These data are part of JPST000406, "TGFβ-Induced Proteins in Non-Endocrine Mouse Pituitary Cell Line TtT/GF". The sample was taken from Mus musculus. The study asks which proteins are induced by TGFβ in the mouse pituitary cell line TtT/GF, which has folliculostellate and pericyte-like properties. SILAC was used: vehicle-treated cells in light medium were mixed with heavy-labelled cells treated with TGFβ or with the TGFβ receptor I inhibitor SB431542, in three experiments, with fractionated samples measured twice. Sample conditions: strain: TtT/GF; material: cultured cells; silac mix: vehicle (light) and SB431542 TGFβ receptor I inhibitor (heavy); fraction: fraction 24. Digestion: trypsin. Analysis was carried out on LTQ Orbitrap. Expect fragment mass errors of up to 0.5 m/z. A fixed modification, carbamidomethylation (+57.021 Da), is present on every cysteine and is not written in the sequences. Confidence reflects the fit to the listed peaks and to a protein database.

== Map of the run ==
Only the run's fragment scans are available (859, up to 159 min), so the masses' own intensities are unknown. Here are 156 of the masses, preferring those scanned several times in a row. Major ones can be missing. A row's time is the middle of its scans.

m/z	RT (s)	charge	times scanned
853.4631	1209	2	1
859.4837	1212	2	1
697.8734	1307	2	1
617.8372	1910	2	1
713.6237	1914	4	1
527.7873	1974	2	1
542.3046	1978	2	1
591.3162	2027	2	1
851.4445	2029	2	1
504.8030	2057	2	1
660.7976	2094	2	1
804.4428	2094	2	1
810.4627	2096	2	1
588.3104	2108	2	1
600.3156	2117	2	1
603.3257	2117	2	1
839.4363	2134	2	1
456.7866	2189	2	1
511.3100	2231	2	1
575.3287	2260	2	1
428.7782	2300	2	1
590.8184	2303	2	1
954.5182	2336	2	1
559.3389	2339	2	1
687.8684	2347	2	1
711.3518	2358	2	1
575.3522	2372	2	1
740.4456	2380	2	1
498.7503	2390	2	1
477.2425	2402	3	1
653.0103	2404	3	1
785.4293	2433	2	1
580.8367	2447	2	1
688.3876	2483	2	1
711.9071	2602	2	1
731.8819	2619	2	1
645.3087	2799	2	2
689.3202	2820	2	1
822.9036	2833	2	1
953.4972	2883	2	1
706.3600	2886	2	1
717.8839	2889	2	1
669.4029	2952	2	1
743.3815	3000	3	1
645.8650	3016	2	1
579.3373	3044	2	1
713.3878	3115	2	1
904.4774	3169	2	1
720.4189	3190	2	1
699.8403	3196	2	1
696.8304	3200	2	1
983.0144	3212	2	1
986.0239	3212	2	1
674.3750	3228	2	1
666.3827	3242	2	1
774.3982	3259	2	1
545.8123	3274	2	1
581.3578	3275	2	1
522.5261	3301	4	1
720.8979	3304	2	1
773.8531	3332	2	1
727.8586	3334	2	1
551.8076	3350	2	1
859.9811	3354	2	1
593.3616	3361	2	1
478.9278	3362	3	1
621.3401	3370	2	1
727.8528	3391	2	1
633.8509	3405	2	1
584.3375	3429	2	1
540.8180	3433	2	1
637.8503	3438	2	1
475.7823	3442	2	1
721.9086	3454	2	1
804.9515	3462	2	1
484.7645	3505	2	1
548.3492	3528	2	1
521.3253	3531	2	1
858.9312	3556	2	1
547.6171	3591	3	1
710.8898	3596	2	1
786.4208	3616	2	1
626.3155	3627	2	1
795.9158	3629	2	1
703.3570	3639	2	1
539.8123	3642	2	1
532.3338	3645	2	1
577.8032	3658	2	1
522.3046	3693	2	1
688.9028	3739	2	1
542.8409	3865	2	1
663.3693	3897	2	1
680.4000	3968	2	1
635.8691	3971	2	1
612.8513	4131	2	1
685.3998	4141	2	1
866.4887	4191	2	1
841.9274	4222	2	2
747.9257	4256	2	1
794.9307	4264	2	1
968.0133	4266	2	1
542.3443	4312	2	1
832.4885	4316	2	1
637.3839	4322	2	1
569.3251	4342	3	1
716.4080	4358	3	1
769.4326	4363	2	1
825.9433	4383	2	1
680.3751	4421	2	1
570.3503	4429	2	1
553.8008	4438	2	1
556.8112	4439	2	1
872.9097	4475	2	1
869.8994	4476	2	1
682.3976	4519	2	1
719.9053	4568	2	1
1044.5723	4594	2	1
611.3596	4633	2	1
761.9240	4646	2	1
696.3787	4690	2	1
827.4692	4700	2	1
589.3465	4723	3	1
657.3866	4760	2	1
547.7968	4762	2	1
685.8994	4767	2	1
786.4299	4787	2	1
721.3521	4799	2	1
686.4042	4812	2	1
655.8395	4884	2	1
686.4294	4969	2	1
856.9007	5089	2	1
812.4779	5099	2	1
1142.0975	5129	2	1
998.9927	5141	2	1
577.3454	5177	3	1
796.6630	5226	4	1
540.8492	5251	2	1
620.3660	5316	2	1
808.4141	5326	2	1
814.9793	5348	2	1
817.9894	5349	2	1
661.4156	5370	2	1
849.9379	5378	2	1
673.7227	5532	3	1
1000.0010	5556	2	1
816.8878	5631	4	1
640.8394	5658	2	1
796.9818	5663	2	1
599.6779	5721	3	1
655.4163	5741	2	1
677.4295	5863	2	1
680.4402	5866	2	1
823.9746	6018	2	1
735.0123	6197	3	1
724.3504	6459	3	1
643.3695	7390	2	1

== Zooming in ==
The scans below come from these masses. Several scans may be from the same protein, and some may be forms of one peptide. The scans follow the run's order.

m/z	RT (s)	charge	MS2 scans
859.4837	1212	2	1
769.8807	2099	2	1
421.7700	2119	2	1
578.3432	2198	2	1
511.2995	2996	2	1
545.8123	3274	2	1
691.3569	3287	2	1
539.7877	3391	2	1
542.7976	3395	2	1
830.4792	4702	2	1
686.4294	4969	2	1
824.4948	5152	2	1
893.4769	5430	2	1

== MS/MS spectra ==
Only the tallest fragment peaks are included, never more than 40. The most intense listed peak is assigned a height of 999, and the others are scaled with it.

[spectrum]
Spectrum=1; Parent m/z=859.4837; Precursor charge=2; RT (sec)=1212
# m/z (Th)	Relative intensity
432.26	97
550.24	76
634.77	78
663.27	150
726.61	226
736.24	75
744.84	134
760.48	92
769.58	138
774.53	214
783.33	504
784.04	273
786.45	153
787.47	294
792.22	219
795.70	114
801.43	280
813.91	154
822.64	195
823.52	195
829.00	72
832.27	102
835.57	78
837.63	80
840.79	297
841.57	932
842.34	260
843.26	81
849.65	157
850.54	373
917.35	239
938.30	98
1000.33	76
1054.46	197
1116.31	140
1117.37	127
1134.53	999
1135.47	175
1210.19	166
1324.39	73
Peak labels: 432.26 -> b5-H2O, 634.77 -> y11++, 663.27 -> b7-H2O or y12++, 744.84 -> y13++, 783.33 -> y7-H2O or b15++, 786.45 -> y14-H2O++, 795.70 -> y14++, 801.43 -> y7, 850.54 -> precursor-H2O++, 917.35 -> b9, 938.30 -> y8, 1054.46 -> b10, 1134.53 -> y10, 1135.47 -> y10 M+1, 1324.39 -> b13
Interpretation: GATYGK(+6)PVHHGVNQLK(+6) [very high, 99%]

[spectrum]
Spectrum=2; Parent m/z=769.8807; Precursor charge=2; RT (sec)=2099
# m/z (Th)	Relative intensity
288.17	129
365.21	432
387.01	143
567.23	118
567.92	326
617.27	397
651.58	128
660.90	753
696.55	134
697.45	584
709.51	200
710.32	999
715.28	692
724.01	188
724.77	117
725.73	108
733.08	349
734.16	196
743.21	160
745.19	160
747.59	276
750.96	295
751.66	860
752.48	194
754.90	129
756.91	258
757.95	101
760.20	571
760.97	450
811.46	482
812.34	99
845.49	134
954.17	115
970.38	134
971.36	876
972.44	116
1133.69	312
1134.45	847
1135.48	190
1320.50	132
Peak labels: 288.17 -> b3-H2O, 365.21 -> y3, 387.01 -> b4-H2O, 567.92 -> y9++ or b5, 617.27 -> y10++, 660.90 -> y11++, 710.32 -> y6, 811.46 -> y7, 812.34 -> y7 M+1, 971.36 -> y8, 972.44 -> y8 M+1, 1134.45 -> y9, 1135.48 -> y9 M+1, 1320.50 -> y11
Interpretation: SMSVYCTPNK(+6)PSR(+6) [very high, 99%]

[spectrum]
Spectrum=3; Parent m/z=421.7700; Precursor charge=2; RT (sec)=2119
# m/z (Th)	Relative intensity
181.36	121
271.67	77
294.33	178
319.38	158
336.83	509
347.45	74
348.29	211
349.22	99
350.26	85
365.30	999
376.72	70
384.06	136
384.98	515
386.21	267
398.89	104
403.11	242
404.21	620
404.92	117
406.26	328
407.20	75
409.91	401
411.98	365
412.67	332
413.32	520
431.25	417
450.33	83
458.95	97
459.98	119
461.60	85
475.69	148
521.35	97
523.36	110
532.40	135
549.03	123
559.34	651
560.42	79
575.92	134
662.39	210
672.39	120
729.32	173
Peak labels: 181.36 -> y1, 294.33 -> y2, 336.83 -> y5++, 365.30 -> y6++, 412.67 -> precursor-H2O++, 431.25 -> y3, 532.40 -> b5-NH3, 559.34 -> y4, 560.42 -> y4 M+1, 662.39 -> b6, 672.39 -> y5, 729.32 -> y6
Interpretation: LGLQHLR(+6) [very high, 99%]

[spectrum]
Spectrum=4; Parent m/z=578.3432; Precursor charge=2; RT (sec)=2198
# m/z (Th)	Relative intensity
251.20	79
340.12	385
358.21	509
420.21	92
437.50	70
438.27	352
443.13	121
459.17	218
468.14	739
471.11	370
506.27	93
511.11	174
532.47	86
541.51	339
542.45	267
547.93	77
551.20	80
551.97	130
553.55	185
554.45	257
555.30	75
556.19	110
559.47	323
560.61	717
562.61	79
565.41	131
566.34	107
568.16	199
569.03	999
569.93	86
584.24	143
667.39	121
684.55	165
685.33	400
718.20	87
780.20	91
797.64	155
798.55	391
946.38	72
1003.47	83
Peak labels: 340.12 -> b3-H2O, 358.21 -> b3, 420.21 -> y4-H2O, 438.27 -> y4, 443.13 -> a4, 468.14 -> y8++, 471.11 -> b4, 569.03 -> precursor-H2O++, 584.24 -> b5, 685.33 -> y6, 718.20 -> b6, 798.55 -> y7, 946.38 -> b8, 1003.47 -> b9
Interpretation: GYHLLK(+6)PMGK(+6) [very high, 99%]

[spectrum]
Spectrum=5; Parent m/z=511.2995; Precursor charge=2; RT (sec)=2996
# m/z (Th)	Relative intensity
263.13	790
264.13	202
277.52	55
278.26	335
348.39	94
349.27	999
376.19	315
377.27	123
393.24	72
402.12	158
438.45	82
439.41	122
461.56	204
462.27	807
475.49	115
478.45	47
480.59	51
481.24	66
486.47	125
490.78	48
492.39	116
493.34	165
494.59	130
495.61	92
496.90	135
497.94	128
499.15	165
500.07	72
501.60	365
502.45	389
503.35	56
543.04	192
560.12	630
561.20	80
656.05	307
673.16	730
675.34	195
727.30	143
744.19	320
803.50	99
Peak labels: 278.26 -> y2, 349.27 -> y3, 402.12 -> y7++, 462.27 -> y4, 502.45 -> precursor-H2O++, 560.12 -> b5, 673.16 -> b6, 675.34 -> y6, 727.30 -> b7-NH3, 744.19 -> b7, 803.50 -> y7
Interpretation: AFQNVIAPR(+6) [very high, 99%]

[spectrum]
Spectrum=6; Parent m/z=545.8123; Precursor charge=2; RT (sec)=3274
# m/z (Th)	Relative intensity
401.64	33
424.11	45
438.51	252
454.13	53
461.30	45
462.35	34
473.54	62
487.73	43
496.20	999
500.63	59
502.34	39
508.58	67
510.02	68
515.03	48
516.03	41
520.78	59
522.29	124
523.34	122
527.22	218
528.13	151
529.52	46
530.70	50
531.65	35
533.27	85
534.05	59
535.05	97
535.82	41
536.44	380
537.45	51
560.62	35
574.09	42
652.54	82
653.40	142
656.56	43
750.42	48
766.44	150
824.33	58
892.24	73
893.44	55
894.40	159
Peak labels: 438.51 -> b4, 496.20 -> y8++, 522.29 -> y4-NH3, 536.44 -> precursor-H2O++, 653.40 -> y5, 766.44 -> y6, 894.40 -> y7
Interpretation: VPQLNQMVR(+6) [very high, 98%]

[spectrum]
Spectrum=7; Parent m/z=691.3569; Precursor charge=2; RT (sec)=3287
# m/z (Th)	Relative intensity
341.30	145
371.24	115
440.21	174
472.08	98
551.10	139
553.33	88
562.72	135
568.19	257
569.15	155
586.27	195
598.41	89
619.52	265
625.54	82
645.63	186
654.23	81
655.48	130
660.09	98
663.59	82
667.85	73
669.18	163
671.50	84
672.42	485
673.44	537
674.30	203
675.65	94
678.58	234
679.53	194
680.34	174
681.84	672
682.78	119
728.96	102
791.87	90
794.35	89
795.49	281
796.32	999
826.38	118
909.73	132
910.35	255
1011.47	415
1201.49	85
Peak labels: 371.24 -> b4, 440.21 -> y3, 562.72 -> y9++, 568.19 -> b6-H2O, 586.27 -> b6, 619.52 -> y10++, 796.32 -> y6, 826.38 -> b8-NH3, 910.35 -> y7, 1011.47 -> y8, 1201.49 -> b11
Interpretation: GSIITNPCVVCR(+6) [very high, 99%]

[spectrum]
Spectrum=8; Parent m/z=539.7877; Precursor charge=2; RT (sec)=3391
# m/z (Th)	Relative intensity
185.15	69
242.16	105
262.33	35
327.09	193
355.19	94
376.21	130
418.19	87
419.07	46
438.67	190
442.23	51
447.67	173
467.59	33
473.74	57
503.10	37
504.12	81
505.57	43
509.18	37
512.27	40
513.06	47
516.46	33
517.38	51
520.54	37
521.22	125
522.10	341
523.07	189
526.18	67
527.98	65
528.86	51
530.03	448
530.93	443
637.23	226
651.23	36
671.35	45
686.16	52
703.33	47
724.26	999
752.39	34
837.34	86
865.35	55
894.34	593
Peak labels: 185.15 -> b2, 242.16 -> b3, 327.09 -> a4, 355.19 -> b4, 376.21 -> y3, 438.67 -> y8-H2O++, 442.23 -> b5, 447.67 -> y8++, 504.12 -> y9++, 637.23 -> y5, 703.33 -> b7, 724.26 -> y6, 837.34 -> y7, 894.34 -> y8
Interpretation: ALGLSNFNSR [very high, 99%]

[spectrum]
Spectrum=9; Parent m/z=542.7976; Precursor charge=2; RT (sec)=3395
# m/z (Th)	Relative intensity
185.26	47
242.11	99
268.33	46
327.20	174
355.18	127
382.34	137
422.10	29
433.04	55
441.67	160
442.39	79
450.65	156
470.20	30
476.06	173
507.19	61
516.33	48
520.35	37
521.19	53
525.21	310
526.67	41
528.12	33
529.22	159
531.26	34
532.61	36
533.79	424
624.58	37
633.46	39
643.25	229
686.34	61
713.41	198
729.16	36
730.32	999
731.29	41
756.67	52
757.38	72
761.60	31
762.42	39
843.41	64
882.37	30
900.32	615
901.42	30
Compared with scan 8, this peptide measures about 6.02 Da heavier. Shared peaks include scan 8's b3 and b4. Moved by the same mass: that scan's y3 to 382.34, y5 to 643.25, y6 to 730.32, y7 to 843.41, y8 to 900.32.
Peak labels: 242.11 -> b3, 327.20 -> a4, 355.18 -> b4, 382.34 -> y3, 441.67 -> y8-H2O++, 450.65 -> y8++, 529.22 -> y4, 533.79 -> precursor-H2O++, 643.25 -> y5, 686.34 -> b7-NH3, 730.32 -> y6, 731.29 -> y6 M+1, 843.41 -> y7, 882.37 -> y8-H2O, 900.32 -> y8, 901.42 -> y8 M+1
Interpretation: ALGLSNFNSR(+6) [very high, 99%]

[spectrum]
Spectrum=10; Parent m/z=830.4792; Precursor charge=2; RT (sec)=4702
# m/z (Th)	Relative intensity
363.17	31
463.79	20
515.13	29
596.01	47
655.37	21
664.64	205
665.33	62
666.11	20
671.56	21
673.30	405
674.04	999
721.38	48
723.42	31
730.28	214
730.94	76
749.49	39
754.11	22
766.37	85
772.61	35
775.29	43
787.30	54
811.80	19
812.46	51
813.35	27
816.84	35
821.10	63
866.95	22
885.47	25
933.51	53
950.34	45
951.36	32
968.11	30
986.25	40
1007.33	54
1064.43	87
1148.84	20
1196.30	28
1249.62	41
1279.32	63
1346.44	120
Peak labels: 363.17 -> y3, 596.01 -> b6, 664.64 -> y13-H2O++, 674.04 -> y6 or y13++, 730.28 -> y14++, 775.29 -> y7, 933.51 -> y9, 986.25 -> b10, 1064.43 -> y10, 1196.30 -> b12, 1249.62 -> y12, 1279.32 -> b13-H2O, 1346.44 -> y13
Interpretation: ISLPGQMTGTPITPLK(+6) [very high, 99%]

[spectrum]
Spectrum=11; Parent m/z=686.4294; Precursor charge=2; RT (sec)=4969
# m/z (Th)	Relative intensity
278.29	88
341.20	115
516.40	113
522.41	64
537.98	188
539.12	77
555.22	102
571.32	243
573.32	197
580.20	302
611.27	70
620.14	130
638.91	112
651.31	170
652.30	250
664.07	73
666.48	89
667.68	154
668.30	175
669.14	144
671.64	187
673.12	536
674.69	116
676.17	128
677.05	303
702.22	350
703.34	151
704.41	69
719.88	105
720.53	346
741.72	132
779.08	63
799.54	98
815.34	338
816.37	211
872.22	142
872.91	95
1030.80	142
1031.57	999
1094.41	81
Peak labels: 341.20 -> b3, 516.40 -> y9++, 522.41 -> b5-NH3, 555.22 -> y5-H2O, 571.32 -> y10-H2O++, 573.32 -> y5, 580.20 -> y10++, 652.30 -> b6, 677.05 -> precursor-H2O++, 720.53 -> y6, 799.54 -> b7, 1031.57 -> y9
Interpretation: VLQPTIFPVVPR(+6) [very high, 99%]

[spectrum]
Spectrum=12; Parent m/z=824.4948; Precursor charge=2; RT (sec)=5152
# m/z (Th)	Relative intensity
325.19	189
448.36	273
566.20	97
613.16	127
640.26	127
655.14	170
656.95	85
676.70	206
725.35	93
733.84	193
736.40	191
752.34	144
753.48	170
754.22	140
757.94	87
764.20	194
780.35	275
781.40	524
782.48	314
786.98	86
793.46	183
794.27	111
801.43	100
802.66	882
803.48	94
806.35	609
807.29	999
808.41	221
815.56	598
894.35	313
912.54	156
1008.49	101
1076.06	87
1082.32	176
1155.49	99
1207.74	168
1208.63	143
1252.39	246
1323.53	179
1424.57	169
Peak labels: 325.19 -> y3, 566.20 -> y6, 640.26 -> b7, 736.40 -> y8, 754.22 -> b9, 786.98 -> y18-H2O++, 806.35 -> y9-NH3, 807.29 -> b10-H2O, 808.41 -> b10-H2O M+1, 815.56 -> precursor-H2O++, 894.35 -> y10, 912.54 -> b11, 1008.49 -> y12, 1082.32 -> b13, 1252.39 -> b15, 1323.53 -> b16, 1424.57 -> b17
Interpretation: GLVAVVTGGASGLGLATAK(+6) [low, 60%]; other [low, 40%]

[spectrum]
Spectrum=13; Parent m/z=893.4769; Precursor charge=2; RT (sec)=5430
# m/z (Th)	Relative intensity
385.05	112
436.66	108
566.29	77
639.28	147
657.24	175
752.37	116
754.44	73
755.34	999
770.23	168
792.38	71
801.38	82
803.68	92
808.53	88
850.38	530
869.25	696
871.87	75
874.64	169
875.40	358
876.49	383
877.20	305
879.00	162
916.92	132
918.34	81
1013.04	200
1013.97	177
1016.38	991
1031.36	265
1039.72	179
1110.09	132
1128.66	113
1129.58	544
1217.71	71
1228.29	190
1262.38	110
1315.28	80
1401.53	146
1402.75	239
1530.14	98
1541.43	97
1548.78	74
Peak labels: 385.05 -> y3, 639.28 -> b7-H2O, 657.24 -> b7, 752.37 -> b8-H2O, 755.34 -> y6, 770.23 -> b8, 792.38 -> y14-H2O++, 801.38 -> y14++, 869.25 -> y7, 1016.38 -> y8, 1031.36 -> b10, 1128.66 -> b11, 1129.58 -> y9, 1228.29 -> y10, 1401.53 -> b13, 1402.75 -> y12, 1548.78 -> b14
Interpretation: AIAQSSVIFNPCLFGR(+6) [very high, 99%]

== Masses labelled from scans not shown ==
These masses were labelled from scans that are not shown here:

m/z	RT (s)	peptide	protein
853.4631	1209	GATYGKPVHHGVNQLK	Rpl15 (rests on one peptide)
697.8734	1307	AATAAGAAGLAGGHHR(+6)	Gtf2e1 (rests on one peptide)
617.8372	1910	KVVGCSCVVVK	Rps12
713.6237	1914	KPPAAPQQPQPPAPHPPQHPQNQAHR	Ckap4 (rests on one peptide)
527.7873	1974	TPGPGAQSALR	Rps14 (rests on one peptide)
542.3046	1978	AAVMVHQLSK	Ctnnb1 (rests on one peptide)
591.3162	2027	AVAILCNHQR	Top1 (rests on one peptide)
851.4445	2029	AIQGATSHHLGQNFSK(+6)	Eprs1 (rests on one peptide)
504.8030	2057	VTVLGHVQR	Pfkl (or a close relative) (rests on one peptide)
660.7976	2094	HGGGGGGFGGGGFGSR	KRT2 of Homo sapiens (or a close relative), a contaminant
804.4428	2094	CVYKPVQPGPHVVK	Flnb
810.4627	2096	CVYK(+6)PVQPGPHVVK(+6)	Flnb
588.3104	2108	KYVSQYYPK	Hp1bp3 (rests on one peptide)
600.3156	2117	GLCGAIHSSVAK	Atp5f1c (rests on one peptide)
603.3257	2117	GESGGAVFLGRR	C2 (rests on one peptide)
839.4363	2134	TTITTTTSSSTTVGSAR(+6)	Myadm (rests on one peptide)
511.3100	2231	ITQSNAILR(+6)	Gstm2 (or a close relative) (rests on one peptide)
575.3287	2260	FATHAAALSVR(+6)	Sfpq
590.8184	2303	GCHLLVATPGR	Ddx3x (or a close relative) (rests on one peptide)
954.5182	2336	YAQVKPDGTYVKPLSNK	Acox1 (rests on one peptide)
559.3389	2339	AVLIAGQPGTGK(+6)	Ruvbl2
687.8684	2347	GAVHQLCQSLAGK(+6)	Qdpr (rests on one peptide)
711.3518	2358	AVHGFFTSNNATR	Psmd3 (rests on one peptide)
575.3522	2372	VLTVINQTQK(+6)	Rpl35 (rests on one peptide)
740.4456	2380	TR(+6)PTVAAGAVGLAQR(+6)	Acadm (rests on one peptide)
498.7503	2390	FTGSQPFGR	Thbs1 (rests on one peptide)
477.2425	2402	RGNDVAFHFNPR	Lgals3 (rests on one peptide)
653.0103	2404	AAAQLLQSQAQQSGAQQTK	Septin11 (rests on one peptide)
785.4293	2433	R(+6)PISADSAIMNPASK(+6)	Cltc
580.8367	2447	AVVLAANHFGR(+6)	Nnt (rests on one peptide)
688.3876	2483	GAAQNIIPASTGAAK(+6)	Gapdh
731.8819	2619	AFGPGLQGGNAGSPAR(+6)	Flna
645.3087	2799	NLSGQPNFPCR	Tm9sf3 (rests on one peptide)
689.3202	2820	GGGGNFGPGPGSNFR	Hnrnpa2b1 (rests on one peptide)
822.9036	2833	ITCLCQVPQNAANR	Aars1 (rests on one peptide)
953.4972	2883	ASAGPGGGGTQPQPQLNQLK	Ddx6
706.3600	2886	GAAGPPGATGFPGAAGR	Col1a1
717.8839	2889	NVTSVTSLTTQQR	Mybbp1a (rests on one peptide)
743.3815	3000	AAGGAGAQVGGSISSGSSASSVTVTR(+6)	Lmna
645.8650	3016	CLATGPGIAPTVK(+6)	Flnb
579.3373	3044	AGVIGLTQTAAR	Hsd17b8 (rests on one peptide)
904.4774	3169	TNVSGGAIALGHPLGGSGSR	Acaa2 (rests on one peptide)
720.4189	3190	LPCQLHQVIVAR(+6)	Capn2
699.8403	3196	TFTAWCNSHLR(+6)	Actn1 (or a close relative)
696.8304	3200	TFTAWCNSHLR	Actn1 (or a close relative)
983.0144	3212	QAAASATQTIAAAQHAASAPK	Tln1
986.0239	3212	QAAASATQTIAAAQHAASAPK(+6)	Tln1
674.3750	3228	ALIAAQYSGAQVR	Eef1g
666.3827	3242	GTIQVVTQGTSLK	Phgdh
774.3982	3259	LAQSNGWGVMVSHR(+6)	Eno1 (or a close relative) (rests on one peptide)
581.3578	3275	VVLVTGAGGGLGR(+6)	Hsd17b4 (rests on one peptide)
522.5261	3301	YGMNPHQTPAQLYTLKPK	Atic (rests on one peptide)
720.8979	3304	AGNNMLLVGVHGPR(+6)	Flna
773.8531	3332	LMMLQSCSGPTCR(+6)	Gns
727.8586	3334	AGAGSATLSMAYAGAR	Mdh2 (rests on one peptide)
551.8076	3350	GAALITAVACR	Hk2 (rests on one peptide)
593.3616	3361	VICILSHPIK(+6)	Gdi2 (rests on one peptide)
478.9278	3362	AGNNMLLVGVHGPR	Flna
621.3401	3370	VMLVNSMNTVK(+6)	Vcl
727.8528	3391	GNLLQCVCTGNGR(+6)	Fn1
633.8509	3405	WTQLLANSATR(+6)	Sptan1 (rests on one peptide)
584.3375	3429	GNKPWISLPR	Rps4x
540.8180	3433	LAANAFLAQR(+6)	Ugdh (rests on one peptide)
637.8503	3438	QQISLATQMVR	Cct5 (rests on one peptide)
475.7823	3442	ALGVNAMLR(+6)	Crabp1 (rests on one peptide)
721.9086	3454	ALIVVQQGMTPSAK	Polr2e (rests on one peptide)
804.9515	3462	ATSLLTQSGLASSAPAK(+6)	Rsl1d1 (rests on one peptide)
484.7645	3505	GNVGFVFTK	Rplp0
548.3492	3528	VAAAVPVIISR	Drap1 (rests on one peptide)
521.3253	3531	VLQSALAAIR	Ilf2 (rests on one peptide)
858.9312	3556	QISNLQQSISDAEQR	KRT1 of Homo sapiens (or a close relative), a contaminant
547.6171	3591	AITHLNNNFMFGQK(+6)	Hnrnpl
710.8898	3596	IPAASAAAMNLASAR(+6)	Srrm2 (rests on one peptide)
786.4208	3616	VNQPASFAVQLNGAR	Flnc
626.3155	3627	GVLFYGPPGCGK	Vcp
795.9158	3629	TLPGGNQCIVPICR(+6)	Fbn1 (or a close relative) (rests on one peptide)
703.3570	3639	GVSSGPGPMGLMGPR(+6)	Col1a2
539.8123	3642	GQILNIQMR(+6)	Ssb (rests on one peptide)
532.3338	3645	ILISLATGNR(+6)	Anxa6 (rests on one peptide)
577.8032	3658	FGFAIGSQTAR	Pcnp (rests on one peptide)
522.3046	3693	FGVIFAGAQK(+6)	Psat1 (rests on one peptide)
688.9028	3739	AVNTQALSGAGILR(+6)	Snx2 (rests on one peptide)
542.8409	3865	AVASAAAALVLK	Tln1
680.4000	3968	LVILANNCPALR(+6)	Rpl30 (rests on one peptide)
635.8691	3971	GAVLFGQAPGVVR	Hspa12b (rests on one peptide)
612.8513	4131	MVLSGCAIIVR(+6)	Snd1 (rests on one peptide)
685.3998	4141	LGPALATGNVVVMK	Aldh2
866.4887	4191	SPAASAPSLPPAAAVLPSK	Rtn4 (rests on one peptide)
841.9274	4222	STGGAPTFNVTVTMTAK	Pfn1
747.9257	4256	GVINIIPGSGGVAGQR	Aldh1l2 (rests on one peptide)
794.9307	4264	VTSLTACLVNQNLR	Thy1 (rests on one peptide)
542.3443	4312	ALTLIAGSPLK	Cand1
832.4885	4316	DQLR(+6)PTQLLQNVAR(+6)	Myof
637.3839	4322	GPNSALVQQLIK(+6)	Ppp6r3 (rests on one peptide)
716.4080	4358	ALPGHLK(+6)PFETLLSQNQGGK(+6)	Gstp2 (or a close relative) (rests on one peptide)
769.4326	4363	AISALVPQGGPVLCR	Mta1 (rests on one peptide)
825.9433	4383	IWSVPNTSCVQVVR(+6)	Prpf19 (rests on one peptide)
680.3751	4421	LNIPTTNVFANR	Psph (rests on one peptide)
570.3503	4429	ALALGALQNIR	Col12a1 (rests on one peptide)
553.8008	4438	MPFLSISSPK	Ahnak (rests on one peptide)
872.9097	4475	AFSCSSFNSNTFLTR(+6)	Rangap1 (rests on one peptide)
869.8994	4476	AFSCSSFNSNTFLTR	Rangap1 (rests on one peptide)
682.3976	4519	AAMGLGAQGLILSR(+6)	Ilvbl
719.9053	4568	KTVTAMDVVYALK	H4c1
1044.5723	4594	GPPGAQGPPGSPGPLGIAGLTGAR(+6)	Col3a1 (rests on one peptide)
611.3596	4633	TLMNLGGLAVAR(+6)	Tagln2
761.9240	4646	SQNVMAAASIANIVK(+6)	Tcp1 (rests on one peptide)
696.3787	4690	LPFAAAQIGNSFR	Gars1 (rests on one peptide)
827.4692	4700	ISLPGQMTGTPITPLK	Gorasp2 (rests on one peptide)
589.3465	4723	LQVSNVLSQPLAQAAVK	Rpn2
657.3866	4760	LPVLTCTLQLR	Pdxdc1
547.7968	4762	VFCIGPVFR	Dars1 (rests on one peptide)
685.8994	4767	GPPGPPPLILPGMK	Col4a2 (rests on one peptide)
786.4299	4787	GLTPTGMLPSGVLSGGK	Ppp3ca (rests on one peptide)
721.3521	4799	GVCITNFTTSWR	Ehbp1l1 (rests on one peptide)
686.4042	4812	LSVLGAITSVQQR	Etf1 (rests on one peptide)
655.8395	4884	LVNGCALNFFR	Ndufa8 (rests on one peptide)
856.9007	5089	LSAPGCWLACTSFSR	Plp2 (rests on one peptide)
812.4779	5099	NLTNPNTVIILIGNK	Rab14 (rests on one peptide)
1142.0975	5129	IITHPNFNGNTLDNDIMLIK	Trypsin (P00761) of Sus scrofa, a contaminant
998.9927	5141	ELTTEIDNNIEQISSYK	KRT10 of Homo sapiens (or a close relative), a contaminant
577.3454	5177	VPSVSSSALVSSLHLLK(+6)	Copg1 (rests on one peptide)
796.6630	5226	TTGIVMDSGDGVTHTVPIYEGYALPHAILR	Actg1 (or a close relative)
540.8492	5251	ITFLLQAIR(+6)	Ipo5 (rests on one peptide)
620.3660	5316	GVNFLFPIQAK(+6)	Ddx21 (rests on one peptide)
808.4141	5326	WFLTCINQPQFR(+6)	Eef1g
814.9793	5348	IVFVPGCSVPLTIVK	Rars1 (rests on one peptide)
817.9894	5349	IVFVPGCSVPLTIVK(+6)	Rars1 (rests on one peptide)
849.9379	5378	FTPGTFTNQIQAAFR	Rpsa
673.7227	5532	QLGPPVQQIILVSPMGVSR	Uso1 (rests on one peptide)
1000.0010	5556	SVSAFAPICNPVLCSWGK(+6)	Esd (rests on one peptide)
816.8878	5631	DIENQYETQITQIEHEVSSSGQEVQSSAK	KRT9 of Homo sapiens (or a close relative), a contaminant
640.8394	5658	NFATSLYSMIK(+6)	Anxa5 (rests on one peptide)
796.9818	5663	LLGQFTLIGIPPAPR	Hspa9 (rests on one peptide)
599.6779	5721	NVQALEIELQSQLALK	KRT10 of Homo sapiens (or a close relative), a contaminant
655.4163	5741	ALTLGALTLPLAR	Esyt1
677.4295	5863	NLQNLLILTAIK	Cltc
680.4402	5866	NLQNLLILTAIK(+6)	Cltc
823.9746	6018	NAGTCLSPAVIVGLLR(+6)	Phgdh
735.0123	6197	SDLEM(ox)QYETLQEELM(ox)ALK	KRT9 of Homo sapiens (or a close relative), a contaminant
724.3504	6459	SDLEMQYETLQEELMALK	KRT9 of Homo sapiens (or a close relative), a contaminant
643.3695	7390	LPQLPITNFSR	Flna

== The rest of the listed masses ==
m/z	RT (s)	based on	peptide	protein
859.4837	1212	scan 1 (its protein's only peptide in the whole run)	GATYGK(+6)PVHHGVNQLK(+6)	Rpl15 (rests on one peptide)
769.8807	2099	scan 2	SMSVYCTPNK(+6)PSR(+6)	Atp2a2
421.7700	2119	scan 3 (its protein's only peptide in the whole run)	LGLQHLR(+6)	Arf5 (rests on one peptide)
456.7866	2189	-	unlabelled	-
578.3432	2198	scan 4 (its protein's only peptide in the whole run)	GYHLLK(+6)PMGK(+6)	Vat1 (rests on one peptide)
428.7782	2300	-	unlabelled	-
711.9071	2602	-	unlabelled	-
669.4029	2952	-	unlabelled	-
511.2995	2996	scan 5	AFQNVIAPR(+6)	Gns
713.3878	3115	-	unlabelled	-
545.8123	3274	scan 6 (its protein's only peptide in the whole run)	VPQLNQMVR(+6)	Tfrc (rests on one peptide)
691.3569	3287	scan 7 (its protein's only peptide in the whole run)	GSIITNPCVVCR(+6)	Dnaja3 (rests on one peptide)
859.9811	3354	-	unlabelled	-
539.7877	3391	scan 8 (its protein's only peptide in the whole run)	ALGLSNFNSR	Akr1a1 (rests on one peptide)
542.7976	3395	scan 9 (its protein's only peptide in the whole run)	ALGLSNFNSR(+6)	Akr1a1 (rests on one peptide)
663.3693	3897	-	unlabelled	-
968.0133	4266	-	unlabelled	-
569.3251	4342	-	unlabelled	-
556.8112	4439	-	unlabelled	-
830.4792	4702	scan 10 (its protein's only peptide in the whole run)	ISLPGQMTGTPITPLK(+6)	Gorasp2 (rests on one peptide)
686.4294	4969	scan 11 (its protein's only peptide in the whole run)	VLQPTIFPVVPR(+6)	Acsl1 (rests on one peptide)
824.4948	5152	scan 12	GLVAVVTGGASGLGLATAK(+6) (uncertain)	Hsd17b10, if the peptide is right
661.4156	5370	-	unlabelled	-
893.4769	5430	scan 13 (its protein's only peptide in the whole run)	AIAQSSVIFNPCLFGR(+6)	Ces1 (rests on one peptide)